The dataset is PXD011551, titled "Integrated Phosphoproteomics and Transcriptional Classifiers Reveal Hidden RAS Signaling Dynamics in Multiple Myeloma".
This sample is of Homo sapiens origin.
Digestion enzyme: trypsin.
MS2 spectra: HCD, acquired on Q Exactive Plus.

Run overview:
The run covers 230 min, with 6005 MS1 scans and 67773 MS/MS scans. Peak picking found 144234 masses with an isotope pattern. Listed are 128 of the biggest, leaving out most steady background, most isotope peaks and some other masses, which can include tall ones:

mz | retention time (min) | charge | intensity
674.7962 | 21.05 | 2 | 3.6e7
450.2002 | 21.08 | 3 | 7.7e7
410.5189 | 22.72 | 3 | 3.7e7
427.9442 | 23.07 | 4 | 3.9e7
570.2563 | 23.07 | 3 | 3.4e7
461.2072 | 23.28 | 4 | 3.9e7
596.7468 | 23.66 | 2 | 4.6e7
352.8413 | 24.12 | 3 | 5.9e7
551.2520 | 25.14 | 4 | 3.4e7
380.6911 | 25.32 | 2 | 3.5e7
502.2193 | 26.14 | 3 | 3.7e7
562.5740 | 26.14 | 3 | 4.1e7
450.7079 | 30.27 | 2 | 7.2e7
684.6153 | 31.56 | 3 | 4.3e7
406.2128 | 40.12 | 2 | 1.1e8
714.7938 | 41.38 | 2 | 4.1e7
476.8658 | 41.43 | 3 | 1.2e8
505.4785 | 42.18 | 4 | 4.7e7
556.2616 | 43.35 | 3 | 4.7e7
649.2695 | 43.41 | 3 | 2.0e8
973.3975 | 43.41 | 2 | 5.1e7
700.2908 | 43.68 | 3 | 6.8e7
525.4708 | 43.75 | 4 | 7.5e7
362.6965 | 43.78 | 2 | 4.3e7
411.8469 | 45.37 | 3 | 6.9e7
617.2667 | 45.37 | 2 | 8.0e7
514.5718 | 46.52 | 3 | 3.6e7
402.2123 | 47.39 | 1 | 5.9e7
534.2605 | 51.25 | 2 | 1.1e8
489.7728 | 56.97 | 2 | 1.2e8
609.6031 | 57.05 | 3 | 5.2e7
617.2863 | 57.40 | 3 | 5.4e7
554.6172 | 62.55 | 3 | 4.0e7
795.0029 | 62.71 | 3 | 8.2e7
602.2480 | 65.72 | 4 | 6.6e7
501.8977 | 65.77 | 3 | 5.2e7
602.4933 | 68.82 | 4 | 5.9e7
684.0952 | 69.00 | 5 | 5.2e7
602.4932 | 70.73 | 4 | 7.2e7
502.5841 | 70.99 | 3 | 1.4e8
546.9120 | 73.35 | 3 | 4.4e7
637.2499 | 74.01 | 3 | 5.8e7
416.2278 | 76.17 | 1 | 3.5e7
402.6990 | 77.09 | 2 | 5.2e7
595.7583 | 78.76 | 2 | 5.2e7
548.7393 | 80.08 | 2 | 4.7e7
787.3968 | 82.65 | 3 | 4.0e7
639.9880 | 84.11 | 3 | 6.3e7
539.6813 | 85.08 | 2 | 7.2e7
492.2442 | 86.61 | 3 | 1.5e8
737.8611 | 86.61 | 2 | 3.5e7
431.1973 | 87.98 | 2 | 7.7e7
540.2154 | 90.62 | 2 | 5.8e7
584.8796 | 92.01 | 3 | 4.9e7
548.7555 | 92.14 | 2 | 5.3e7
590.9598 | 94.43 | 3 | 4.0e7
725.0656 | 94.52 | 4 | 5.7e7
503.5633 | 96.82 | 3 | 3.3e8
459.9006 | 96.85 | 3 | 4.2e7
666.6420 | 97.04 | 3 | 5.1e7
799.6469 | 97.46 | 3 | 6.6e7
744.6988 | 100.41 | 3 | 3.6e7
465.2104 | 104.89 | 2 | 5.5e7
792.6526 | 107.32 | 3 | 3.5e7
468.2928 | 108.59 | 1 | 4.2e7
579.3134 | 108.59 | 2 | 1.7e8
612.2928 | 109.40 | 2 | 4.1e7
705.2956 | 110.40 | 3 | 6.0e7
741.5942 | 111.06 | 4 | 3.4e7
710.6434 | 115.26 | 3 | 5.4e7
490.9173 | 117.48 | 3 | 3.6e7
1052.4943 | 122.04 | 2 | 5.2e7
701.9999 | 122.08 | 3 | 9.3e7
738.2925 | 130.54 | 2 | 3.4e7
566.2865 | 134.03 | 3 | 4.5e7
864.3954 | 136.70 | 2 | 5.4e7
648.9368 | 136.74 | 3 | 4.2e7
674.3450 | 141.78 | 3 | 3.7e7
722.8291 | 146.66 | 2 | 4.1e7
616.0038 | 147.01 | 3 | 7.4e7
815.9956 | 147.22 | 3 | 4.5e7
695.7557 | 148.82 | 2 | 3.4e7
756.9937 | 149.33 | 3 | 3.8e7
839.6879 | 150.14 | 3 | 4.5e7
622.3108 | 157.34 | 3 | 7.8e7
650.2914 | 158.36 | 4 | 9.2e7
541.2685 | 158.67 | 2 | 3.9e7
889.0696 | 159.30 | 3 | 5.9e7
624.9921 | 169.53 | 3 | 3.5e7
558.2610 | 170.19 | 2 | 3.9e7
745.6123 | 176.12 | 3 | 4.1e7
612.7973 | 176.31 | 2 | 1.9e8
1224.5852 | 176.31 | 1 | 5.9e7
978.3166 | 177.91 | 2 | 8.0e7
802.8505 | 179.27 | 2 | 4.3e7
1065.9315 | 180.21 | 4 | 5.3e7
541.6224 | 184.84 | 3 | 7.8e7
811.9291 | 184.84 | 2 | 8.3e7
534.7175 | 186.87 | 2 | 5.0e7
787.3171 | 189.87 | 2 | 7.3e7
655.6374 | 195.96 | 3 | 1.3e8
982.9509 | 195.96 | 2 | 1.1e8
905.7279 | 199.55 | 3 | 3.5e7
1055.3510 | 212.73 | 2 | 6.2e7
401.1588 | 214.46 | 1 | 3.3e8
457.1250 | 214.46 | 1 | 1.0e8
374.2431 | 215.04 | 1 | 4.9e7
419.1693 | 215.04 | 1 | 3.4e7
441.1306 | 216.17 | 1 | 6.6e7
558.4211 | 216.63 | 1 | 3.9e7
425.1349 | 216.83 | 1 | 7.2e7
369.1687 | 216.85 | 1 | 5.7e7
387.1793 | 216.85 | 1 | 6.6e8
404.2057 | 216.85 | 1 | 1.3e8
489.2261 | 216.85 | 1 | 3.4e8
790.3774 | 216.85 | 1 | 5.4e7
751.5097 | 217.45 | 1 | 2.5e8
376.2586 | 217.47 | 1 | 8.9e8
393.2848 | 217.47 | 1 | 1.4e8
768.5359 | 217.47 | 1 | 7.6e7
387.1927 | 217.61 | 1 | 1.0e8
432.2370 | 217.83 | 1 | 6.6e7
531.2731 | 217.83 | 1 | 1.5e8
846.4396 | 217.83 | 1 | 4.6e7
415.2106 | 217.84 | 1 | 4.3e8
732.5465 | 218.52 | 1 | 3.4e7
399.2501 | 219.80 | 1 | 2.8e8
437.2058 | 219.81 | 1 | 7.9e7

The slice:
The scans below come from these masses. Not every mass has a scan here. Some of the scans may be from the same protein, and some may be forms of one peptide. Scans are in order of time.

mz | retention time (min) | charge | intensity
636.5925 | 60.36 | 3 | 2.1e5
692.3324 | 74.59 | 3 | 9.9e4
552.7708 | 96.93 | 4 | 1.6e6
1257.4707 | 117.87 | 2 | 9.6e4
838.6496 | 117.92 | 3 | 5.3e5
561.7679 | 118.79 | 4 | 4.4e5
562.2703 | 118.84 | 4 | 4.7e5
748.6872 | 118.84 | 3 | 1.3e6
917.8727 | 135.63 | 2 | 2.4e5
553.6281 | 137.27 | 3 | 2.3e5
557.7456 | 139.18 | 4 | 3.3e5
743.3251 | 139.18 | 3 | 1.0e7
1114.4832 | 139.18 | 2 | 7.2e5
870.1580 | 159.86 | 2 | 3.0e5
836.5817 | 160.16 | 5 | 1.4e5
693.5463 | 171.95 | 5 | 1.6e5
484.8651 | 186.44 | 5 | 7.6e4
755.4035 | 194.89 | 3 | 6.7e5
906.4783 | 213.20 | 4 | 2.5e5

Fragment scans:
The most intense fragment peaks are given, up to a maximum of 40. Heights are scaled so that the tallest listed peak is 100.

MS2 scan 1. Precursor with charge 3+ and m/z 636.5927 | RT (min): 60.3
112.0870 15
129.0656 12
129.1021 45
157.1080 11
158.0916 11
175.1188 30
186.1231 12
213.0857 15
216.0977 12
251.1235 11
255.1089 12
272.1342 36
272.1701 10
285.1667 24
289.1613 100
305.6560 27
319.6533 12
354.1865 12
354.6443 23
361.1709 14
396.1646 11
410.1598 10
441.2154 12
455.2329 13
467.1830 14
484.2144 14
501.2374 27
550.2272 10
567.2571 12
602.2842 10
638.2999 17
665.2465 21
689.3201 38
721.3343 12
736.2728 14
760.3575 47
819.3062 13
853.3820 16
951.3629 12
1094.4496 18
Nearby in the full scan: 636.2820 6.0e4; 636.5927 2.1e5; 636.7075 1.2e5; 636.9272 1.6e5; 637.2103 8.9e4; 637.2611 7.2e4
Peptide: RQS(ph)SGS(ph)ATNVASTPDNR [55%]; alternatively RQSS(ph)GS(ph)ATNVASTPDNR [20%]; alternatively RQS(ph)S(ph)GSATNVASTPDNR [15%]
From: CLIP-associating protein 1 (CLASP1, Q7Z460)
Peak annotations, taking the likeliest candidate: 112.0870 is imm R-NH3 | 157.1080 is y1-H2O+ | 158.0916 is y1-NH3+ | 175.1188 is y1+ | 213.0857 is internal PD | 216.0977 is internal TN | 251.1235 is y4++ | 272.1342 is y2-NH3+ | 285.1667 is b2+ | 289.1613 is y2+ | 354.1865 is b3-H3PO4+ | 441.2154 is b4-H3PO4+ | 484.2144 is y4-NH3+ | 501.2374 is y4+ | 602.2842 is y5+ | 689.3201 is y6+ | 736.2728 is b7-H3PO4+ | 760.3575 is y7+ | 951.3629 is b9-H3PO4+

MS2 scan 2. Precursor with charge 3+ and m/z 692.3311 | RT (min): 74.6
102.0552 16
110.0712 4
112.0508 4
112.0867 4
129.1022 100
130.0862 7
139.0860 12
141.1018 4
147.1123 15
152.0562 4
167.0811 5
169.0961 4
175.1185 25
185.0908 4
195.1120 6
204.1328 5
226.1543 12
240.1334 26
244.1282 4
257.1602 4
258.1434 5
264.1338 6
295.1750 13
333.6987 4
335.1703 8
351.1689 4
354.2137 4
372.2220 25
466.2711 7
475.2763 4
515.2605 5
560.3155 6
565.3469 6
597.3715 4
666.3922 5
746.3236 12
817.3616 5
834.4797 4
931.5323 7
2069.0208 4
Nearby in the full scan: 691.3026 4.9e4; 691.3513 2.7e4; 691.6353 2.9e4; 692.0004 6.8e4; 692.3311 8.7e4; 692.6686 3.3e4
Peptide: KQSTEGDALDPPAS(ph)PKPAGK with an M+1 precursor [99%]
From: AT-rich interactive domain-containing protein 5A (ARID5A, Q03989)
Peak annotations: 102.0552 is imm E | 129.1022 is y1-H2O+ | 130.0862 is y1-NH3+ | 147.1123 is y1+ | 204.1328 is y2+ | 240.1334 is b2-NH3+ | 257.1602 is b2+ | 258.1434 is y3-NH3+ | 333.6987 is y7-H3PO4++ | 354.2137 is y4-H2O+ | 372.2220 is y4+ | 466.2711 is y10-H3PO4++ | 515.2605 is y10++ | 597.3715 is y6+ | 666.3922 is y7-H3PO4+ | 746.3236 is b7+ | 817.3616 is b8+ | 834.4797 is y9-H3PO4+ | 931.5323 is y10-H3PO4+

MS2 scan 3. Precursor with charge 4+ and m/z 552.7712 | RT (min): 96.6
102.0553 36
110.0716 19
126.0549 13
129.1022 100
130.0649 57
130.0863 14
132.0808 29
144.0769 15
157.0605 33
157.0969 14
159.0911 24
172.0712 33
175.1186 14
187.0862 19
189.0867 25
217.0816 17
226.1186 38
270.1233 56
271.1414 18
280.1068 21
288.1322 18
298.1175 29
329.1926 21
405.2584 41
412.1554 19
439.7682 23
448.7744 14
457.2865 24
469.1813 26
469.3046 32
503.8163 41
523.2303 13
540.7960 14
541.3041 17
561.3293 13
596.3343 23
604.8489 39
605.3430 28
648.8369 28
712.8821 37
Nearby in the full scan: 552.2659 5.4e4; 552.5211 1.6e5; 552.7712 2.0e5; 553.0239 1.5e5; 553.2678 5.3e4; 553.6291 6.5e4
Peptide: EWNGVVSESDS(ph)PVKRPGRK with an M+1 precursor [90%]
From: DNA ligase 1 (LIG1, P18858)
Peak annotations: 102.0553 is a1+ | 129.1022 is y1-H2O+ | 130.0863 is y1-NH3+ | 159.0911 is imm W | 271.1414 is internal NGV | 288.1322 is a2+ | 298.1175 is b2-H2O+ | 412.1554 is b3-H2O+ | 457.2865 is y4+ | 469.1813 is b4-H2O+ | 469.3046 is y8++ | 503.8163 is y9-H3PO4++ | 561.3293 is y10-H3PO4++ | 604.8489 is y11-H3PO4++ | 712.8821 is y13-H3PO4++

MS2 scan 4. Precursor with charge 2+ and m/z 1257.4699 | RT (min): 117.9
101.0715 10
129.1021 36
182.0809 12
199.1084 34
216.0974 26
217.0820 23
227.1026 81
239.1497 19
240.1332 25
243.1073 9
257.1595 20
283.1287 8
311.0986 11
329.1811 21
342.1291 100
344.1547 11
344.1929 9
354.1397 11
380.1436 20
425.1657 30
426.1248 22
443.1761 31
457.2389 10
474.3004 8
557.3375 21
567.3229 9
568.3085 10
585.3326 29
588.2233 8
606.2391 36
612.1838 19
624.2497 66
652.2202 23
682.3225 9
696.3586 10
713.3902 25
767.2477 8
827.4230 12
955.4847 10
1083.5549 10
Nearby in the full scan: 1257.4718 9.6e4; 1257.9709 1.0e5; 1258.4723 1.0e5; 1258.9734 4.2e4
Peptide: KQSQIQNQQGEDS(ph)GS(ph)DPEDTY [95%]
From: DNA ligase 1 (LIG1, P18858)
Peak annotations: 101.0715 is imm Q | 182.0809 is y1+ | 239.1497 is b2-H2O+ | 240.1332 is b2-NH3+ | 257.1595 is b2+ | 283.1287 is y2+ | 329.1811 is internal SQI | 342.1291 is internal DPE | 344.1547 is internal QSQ | 344.1929 is b3+ | 380.1436 is y3-H2O+ | 443.1761 is internal PEDT | 457.2389 is internal QSQI | 557.3375 is a5+ | 567.3229 is b5-H2O+ | 568.3085 is b5-NH3+ | 585.3326 is b5+ | 606.2391 is y5-H2O+ | 624.2497 is y5+ | 696.3586 is b6-NH3+ | 713.3902 is b6+ | 827.4230 is b7+ | 955.4847 is b8+ | 1083.5549 is b9+

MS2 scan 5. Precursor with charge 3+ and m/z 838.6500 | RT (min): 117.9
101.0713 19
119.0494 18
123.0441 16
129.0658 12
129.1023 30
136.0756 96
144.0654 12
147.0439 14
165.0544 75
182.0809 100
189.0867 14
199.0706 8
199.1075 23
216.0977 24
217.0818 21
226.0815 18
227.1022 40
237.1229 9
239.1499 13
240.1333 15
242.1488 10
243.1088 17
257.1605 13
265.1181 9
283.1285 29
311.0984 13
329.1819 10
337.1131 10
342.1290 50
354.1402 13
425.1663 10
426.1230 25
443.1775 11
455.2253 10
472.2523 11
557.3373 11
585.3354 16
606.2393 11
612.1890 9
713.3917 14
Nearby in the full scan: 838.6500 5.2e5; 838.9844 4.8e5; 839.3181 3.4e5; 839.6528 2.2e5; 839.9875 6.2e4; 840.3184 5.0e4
Same neutral mass as scan 4, in a different charge state and at about the same time. Shared peaks include scan 4's b2+, b5+, b6+, y1+ and y2+.
Peptide: KQSQIQNQQGEDS(ph)GS(ph)DPEDTY [85%]
From: DNA ligase 1 (LIG1, P18858)
Peak annotations: 101.0713 is imm Q | 136.0756 is imm Y | 182.0809 is y1+ | 239.1499 is b2-H2O+ | 240.1333 is b2-NH3+ | 257.1605 is b2+ | 265.1181 is y2-H2O+ | 283.1285 is y2+ | 329.1819 is internal SQI | 342.1290 is internal DPE | 443.1775 is internal PEDT | 455.2253 is b4-NH3+ | 472.2523 is b4+ | 557.3373 is a5+ | 585.3354 is b5+ | 606.2393 is y5-H2O+ | 713.3917 is b6+

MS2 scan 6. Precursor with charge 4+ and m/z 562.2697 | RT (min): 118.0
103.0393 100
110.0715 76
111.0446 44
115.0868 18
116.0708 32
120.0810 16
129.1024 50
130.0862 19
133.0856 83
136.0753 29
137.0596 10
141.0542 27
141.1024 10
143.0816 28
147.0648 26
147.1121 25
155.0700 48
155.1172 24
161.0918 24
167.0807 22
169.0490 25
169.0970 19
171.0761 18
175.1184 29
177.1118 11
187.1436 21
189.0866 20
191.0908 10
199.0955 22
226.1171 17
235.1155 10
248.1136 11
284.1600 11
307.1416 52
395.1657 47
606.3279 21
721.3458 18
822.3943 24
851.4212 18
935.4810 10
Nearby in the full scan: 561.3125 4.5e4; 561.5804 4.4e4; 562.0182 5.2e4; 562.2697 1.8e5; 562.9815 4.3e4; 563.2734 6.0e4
Peptide: unassigned

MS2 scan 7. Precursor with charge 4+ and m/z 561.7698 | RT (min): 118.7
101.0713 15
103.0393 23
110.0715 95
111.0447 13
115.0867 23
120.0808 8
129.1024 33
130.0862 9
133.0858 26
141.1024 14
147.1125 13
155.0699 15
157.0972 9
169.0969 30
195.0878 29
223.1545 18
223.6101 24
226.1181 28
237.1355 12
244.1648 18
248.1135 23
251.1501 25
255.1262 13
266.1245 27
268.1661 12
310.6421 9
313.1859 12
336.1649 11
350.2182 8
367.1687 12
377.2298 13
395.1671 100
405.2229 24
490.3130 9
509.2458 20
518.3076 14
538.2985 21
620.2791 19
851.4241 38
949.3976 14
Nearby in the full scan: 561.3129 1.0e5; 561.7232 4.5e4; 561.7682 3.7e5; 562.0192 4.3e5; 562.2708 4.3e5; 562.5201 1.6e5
Peptide: HGAEPQASPAVHLPESPQS(ph)PK [90%]
From: AT-rich interactive domain-containing protein 5A (ARID5A, Q03989)
Peak annotations: 101.0713 is imm Q | 110.0715 is imm H | 129.1024 is y1-H2O+ | 130.0862 is y1-NH3+ | 141.1024 is internal PA-CO | 147.1125 is y1+ | 157.0972 is y3-H3PO4++ | 169.0969 is internal PA | 195.0878 is b2+ | 223.1545 is internal HL-CO | 226.1181 is internal PQ | 237.1355 is internal VH | 244.1648 is y2+ | 248.1135 is b3-H2O+ | 251.1501 is internal HL | 266.1245 is b3+ | 268.1661 is internal PAV | 310.6421 is b6++ | 313.1859 is y3-H3PO4+ | 350.2182 is internal VHL | 395.1671 is b4+ | 405.2229 is internal PAVH | 518.3076 is internal PAVHL | 538.2985 is y5-H3PO4+ | 620.2791 is b6+ | 851.4241 is y8-H3PO4+ | 949.3976 is y8+

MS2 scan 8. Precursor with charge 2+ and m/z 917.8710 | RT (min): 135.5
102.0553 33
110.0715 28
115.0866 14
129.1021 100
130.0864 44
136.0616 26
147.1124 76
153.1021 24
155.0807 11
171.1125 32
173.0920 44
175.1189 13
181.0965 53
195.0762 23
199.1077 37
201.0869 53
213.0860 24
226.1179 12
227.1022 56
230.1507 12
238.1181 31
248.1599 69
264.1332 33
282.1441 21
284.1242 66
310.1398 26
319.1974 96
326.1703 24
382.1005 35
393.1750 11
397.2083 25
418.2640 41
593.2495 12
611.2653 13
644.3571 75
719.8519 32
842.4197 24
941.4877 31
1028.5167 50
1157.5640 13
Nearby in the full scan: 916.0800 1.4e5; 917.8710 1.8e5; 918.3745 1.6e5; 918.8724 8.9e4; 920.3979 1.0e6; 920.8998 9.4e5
Peptide: AET(ph)PTESVS(ph)EPEVATK [95%]
From: DNA ligase 1 (LIG1, P18858)
Peak annotations: 102.0553 is imm E | 129.1021 is y1-H2O+ | 130.0864 is y1-NH3+ | 147.1124 is y1+ | 171.1125 is internal VA | 173.0920 is a2+ | 181.0965 is internal PT-H2O | 199.1077 is internal PT | 201.0869 is b2+ | 227.1022 is internal EP | 230.1507 is y2-H2O+ | 248.1599 is y2+ | 284.1242 is b3-H3PO4+ | 319.1974 is y3+ | 326.1703 is internal PEV | 382.1005 is b3+ | 397.2083 is internal PEVA | 418.2640 is y4+ | 611.2653 is b6-H3PO4+ | 644.3571 is y6+ | 842.4197 is y8-H3PO4+ | 941.4877 is y9-H3PO4+ | 1028.5167 is y10-H3PO4+ | 1157.5640 is y11-H3PO4+

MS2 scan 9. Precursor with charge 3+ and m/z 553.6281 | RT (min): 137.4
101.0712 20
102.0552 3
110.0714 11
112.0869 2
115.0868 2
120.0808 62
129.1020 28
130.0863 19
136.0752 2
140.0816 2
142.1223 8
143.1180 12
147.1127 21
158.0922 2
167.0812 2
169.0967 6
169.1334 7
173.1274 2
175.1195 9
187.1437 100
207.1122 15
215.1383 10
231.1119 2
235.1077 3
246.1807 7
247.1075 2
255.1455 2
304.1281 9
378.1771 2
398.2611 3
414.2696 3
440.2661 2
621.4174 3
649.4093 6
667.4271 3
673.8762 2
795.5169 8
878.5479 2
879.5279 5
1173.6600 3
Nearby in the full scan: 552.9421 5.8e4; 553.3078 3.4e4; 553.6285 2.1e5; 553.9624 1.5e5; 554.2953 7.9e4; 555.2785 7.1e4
Peptide: TLS(ph)SFFTPRKPAVK [50%]; alternatively TLSS(ph)FFTPRKPAVK [20%]; alternatively TLSSFFT(ph)PRKPAVK [20%]
From: DNA ligase 1 (LIG1, P18858)
Peak annotations, taking the likeliest candidate: 112.0869 is imm R-NH3 | 120.0808 is imm F | 129.1020 is y1-H2O+ | 130.0863 is y1-NH3+ | 147.1127 is y1+ | 169.0967 is internal PA | 187.1437 is a2+ | 207.1122 is internal SF-CO | 215.1383 is b2+ | 235.1077 is internal SF | 246.1807 is y2+ | 398.2611 is y7++ | 414.2696 is y4+ | 649.4093 is internal PRKPAV | 673.8762 is y12-H3PO4++ | 795.5169 is y7+ | 878.5479 is y8-H2O+

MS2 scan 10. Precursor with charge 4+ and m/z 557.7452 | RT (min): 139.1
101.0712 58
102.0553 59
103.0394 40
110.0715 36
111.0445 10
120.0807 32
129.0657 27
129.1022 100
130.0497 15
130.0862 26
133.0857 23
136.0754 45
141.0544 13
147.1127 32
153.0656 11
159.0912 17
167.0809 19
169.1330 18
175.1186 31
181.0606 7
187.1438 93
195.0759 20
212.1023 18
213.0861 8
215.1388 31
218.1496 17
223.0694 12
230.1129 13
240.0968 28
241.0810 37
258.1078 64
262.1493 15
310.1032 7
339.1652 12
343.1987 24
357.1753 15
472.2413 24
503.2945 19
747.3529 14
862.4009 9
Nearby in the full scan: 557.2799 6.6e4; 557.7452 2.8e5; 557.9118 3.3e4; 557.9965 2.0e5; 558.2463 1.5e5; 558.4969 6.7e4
Peptide: TIQEVLEEQS(ph)EDEDREAK [90%]
From: DNA ligase 1 (LIG1, P18858)
Peak annotations: 101.0712 is imm Q | 102.0553 is imm E | 129.1022 is y1-H2O+ | 130.0862 is y1-NH3+ | 147.1127 is y1+ | 187.1438 is a2+ | 215.1388 is b2+ | 218.1496 is y2+ | 339.1652 is internal QEV-H2O | 343.1987 is b3+ | 357.1753 is internal QEV | 472.2413 is b4+ | 503.2945 is y4+ | 862.4009 is y7+

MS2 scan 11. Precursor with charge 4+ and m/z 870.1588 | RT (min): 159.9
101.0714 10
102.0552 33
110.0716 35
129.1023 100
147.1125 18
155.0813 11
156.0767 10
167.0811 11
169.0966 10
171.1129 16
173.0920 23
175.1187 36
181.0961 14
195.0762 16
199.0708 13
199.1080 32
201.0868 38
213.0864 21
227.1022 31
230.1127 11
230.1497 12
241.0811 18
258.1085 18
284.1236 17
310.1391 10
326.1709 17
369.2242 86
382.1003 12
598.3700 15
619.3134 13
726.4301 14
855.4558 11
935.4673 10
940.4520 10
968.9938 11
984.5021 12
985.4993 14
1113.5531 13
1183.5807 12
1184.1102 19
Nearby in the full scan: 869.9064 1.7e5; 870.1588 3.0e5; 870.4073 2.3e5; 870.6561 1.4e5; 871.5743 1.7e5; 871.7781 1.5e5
Peptide: AET(ph)PTESVSEPEVATKQELQEEEEQTKPPR with an M+1 precursor [80%]
From: DNA ligase 1 (LIG1, P18858), if the peptide is right
Peak annotations: 101.0714 is imm Q | 102.0552 is imm E | 173.0920 is a2+ | 175.1187 is y1+ | 201.0868 is b2+ | 284.1236 is b3-H3PO4+ | 326.1709 is internal PEV | 369.2242 is y3+ | 382.1003 is b3+ | 598.3700 is y5+ | 726.4301 is y6+ | 855.4558 is y7+ | 984.5021 is y8+ | 985.4993 is y16++ | 1113.5531 is y9+ | 1183.5807 is y20++

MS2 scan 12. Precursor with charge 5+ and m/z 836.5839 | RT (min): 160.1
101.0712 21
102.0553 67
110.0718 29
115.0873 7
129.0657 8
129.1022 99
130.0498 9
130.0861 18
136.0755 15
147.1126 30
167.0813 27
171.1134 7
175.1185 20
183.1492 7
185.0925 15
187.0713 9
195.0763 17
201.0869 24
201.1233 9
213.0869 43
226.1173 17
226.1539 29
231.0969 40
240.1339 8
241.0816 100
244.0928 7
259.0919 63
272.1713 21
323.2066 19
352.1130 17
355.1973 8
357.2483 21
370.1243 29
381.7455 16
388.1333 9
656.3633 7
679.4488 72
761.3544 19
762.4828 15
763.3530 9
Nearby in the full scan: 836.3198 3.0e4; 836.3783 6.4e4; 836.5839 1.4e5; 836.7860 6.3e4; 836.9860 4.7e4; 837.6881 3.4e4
Peptide: EEEEEETPKESLTEAEVATEKEGEDGDQPTT(ph)PPKPLK with an M+2 precursor [55%]
From: DNA ligase 1 (LIG1, P18858), if the peptide is right
Peak annotations: 101.0712 is imm Q | 102.0553 is a1+ | 129.1022 is y1-H2O+ | 130.0861 is y1-NH3+ | 147.1126 is y1+ | 171.1134 is internal VA | 187.0713 is internal EG | 201.0869 is internal EA | 201.1233 is internal SL | 226.1173 is internal QP | 226.1539 is internal PK | 231.0969 is a2+ | 241.0816 is b2-H2O+ | 244.0928 is internal DQ | 259.0919 is b2+ | 323.2066 is internal PPK | 355.1973 is internal PKE | 357.2483 is y3+ | 370.1243 is b3-H2O+ | 381.7455 is y7-H3PO4++ | 388.1333 is b3+ | 656.3633 is internal PKESLT | 679.4488 is y6+ | 762.4828 is y7-H3PO4+

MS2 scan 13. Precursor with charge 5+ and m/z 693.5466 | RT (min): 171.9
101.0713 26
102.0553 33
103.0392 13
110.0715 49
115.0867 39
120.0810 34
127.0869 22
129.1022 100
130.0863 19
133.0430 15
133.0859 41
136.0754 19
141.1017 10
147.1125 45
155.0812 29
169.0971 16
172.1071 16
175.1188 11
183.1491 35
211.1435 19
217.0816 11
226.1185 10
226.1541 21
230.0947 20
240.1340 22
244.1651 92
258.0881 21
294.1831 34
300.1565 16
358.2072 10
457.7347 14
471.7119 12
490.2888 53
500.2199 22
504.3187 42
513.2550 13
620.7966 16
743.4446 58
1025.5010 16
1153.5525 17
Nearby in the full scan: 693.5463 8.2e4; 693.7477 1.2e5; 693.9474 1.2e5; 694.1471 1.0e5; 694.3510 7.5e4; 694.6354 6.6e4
Peptide: HRLT(ph)PQEGLQAPGGSLREEAQAGPC(cam)PAAPIFK [90%]
From: AT-rich interactive domain-containing protein 5A (ARID5A, Q03989)
Peak annotations: 101.0713 is imm Q | 102.0553 is imm E | 110.0715 is imm H | 120.0810 is imm F | 129.1022 is y1-H2O+ | 130.0863 is y1-NH3+ | 133.0430 is imm C(cam) | 147.1125 is y1+ | 226.1185 is internal APG | 240.1340 is internal PAA | 294.1831 is y2+ | 300.1565 is internal EGL | 358.2072 is b6-H3PO4++ | 471.7119 is b7++ | 490.2888 is b4-H3PO4+ | 500.2199 is b8++ | 504.3187 is y4+ | 620.7966 is b10++ | 743.4446 is y7+

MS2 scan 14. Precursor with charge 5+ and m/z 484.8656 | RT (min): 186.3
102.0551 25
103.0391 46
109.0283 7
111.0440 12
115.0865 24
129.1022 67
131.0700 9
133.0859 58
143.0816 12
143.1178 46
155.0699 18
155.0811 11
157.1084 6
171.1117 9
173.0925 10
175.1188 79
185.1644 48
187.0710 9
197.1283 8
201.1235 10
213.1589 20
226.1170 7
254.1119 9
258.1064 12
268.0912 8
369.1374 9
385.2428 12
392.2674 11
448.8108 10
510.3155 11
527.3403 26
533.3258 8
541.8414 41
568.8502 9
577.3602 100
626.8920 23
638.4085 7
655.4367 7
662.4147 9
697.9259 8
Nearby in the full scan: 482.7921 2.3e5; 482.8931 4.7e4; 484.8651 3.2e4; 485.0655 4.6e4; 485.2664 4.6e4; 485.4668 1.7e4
Peptide: VLSTS(ph)TDLEAAVADALKKPVRR [35%]; alternatively VLS(ph)TSTDLEAAVADALKKPVRR [30%]; alternatively VLST(ph)STDLEAAVADALKKPVRR [15%]; alternatively VLSTST(ph)DLEAAVADALKKPVRR [15%]
From: CLIP-associating protein 1 (CLASP1, Q7Z460)
Peak annotations, taking the likeliest candidate: 102.0551 is imm E | 115.0865 is internal AA-CO | 143.0816 is internal AA | 143.1178 is internal AV-CO | 157.1084 is y1-H2O+ | 171.1117 is internal AV | 175.1188 is y1+ | 185.1644 is a2+ | 187.0710 is internal AD | 197.1283 is internal PV | 201.1235 is internal LS | 213.1589 is b2+ | 258.1064 is internal ADA | 385.2428 is y10+++ | 392.2674 is y6++ | 448.8108 is y7++ | 510.3155 is y4-NH3+ | 527.3403 is y4+ | 533.3258 is y9-NH3++ | 541.8414 is y9++ | 568.8502 is y10-NH3++ | 577.3602 is y10++ | 626.8920 is y11++ | 638.4085 is y5-NH3+ | 655.4367 is y5+ | 662.4147 is y12++ | 697.9259 is y13++

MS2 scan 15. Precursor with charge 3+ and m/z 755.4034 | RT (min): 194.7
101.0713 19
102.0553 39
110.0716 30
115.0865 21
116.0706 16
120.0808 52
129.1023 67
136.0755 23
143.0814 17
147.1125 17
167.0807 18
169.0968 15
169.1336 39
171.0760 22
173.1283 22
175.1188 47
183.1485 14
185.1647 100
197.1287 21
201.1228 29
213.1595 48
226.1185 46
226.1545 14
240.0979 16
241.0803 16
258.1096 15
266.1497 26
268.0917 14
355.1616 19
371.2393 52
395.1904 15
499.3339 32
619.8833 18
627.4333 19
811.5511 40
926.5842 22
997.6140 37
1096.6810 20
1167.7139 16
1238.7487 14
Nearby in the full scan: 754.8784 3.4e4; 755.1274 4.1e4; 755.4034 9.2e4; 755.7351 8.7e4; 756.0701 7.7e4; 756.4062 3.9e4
Peptide: VLSTS(ph)TDLEAAVADALKKPVR [30%]; alternatively VLS(ph)TSTDLEAAVADALKKPVR [30%]; alternatively VLST(ph)STDLEAAVADALKKPVR [25%]; alternatively VLSTST(ph)DLEAAVADALKKPVR [10%]
From: CLIP-associating protein 1 (CLASP1, Q7Z460)
Peak annotations, taking the likeliest candidate: 102.0553 is imm E | 115.0865 is internal AA-CO | 143.0814 is internal AA | 169.1336 is internal PV-CO | 173.1283 is internal LS-CO | 175.1188 is y1+ | 185.1647 is a2+ | 197.1287 is internal PV | 201.1228 is internal LS | 213.1595 is b2+ | 226.1545 is internal KP | 258.1096 is internal ADA | 371.2393 is y3+ | 499.3339 is y4+ | 619.8833 is y12++ | 627.4333 is y5+ | 811.5511 is y7+ | 926.5842 is y8+ | 997.6140 is y9+ | 1096.6810 is y10+ | 1167.7139 is y11+ | 1238.7487 is y12+

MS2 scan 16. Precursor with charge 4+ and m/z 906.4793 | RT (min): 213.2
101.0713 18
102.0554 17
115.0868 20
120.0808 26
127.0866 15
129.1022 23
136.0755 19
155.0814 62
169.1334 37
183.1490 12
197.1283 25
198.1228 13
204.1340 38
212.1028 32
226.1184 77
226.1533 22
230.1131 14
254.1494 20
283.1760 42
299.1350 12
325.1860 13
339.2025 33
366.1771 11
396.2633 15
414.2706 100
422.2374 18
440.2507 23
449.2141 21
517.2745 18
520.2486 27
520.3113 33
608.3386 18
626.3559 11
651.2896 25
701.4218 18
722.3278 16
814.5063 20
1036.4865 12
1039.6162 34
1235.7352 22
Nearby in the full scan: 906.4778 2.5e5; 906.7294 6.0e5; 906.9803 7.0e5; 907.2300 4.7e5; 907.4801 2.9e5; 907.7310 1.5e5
Peptide: AT(ph)SGPAAMASQVLTQSAQLALGPGVPVPQLTSVPLGK [20%]; alternatively ATSGPAAMAS(ph)QVLTQSAQLALGPGVPVPQLTSVPLGK [15%]; alternatively ATSGPAAMASQVLTQS(ph)AQLALGPGVPVPQLTSVPLGK [10%]; alternatively ATS(ph)GPAAMASQVLTQSAQLALGPGVPVPQLTSVPLGK [10%]
From: Glucocorticoid modulatory element-binding protein 2 (GMEB2, Q9UKD1), if the peptide is right
Peak annotations, taking the likeliest candidate: 101.0713 is imm Q | 129.1022 is y1-H2O+ | 155.0814 is b2-H3PO4+ | 204.1340 is y2+ | 212.1028 is internal GPG | 226.1184 is internal GPA | 254.1494 is internal PGV | 299.1350 is b4-H3PO4+ | 325.1860 is internal VPQ | 339.2025 is internal PQL | 396.2633 is y4-H2O+ | 414.2706 is y4+ | 422.2374 is internal PVPQ | 440.2507 is internal PQLT | 520.3113 is y10++ | 626.3559 is internal PQLTSV | 701.4218 is y7+ | 814.5063 is y8+ | 1039.6162 is y10+ | 1235.7352 is y12+

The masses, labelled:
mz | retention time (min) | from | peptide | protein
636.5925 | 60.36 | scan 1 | RQS(ph)SGS(ph)ATNVASTPDNR (site uncertain) | CLASP1
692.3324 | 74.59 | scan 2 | KQSTEGDALDPPAS(ph)PKPAGK with an M+1 precursor | ARID5A
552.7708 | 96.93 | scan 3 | EWNGVVSESDS(ph)PVKRPGRK with an M+1 precursor | LIG1
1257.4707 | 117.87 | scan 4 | KQSQIQNQQGEDS(ph)GS(ph)DPEDTY | LIG1
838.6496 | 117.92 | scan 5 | KQSQIQNQQGEDS(ph)GS(ph)DPEDTY | LIG1
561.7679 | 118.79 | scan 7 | HGAEPQASPAVHLPESPQS(ph)PK | ARID5A
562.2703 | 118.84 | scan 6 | unknown | -
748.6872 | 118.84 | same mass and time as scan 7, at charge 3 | HGAEPQASPAVHLPESPQS(ph)PK | ARID5A
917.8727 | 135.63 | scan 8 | AET(ph)PTESVS(ph)EPEVATK | LIG1
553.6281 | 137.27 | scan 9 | TLS(ph)SFFTPRKPAVK (site uncertain) | LIG1
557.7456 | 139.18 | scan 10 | TIQEVLEEQS(ph)EDEDREAK | LIG1
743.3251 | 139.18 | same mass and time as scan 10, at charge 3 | TIQEVLEEQS(ph)EDEDREAK | LIG1
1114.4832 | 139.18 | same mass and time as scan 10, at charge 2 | TIQEVLEEQS(ph)EDEDREAK | LIG1
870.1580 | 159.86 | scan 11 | AET(ph)PTESVSEPEVATKQELQEEEEQTKPPR with an M+1 precursor (uncertain) | LIG1, if the peptide is right
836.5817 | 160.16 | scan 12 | EEEEEETPKESLTEAEVATEKEGEDGDQPTT(ph)PPKPLK with an M+2 precursor (uncertain) | LIG1, if the peptide is right
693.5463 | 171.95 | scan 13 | HRLT(ph)PQEGLQAPGGSLREEAQAGPC(cam)PAAPIFK | ARID5A
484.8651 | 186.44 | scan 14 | VLSTS(ph)TDLEAAVADALKKPVRR (site uncertain) | CLASP1
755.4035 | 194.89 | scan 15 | VLSTS(ph)TDLEAAVADALKKPVR (site uncertain) | CLASP1
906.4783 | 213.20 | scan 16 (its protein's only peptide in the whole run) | AT(ph)SGPAAMASQVLTQSAQLALGPGVPVPQLTSVPLGK (only a guess) | GMEB2, if the peptide is right (rests on one peptide)

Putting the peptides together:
- Scans 1, 14 and 15: 3 peptides of CLIP-associating protein 1 (CLASP1, Q7Z460). These scans cover residues 644-660 and 793-814 of its 1538 residues.
- Scans 2, 7 and 13: 3 peptides of AT-rich interactive domain-containing protein 5A (ARID5A, Q03989). These scans cover residues 10-29, 282-302 and 310-341 of its 594 residues.
- Scans 3, 4, 5, 8, 9 and 10: 5 peptides of DNA ligase 1 (LIG1, P18858). These scans cover residues 41-59, 132-149, 193-208, 227-240 and 899-919 of its 919 residues. Scans 11 and 12 may belong here too.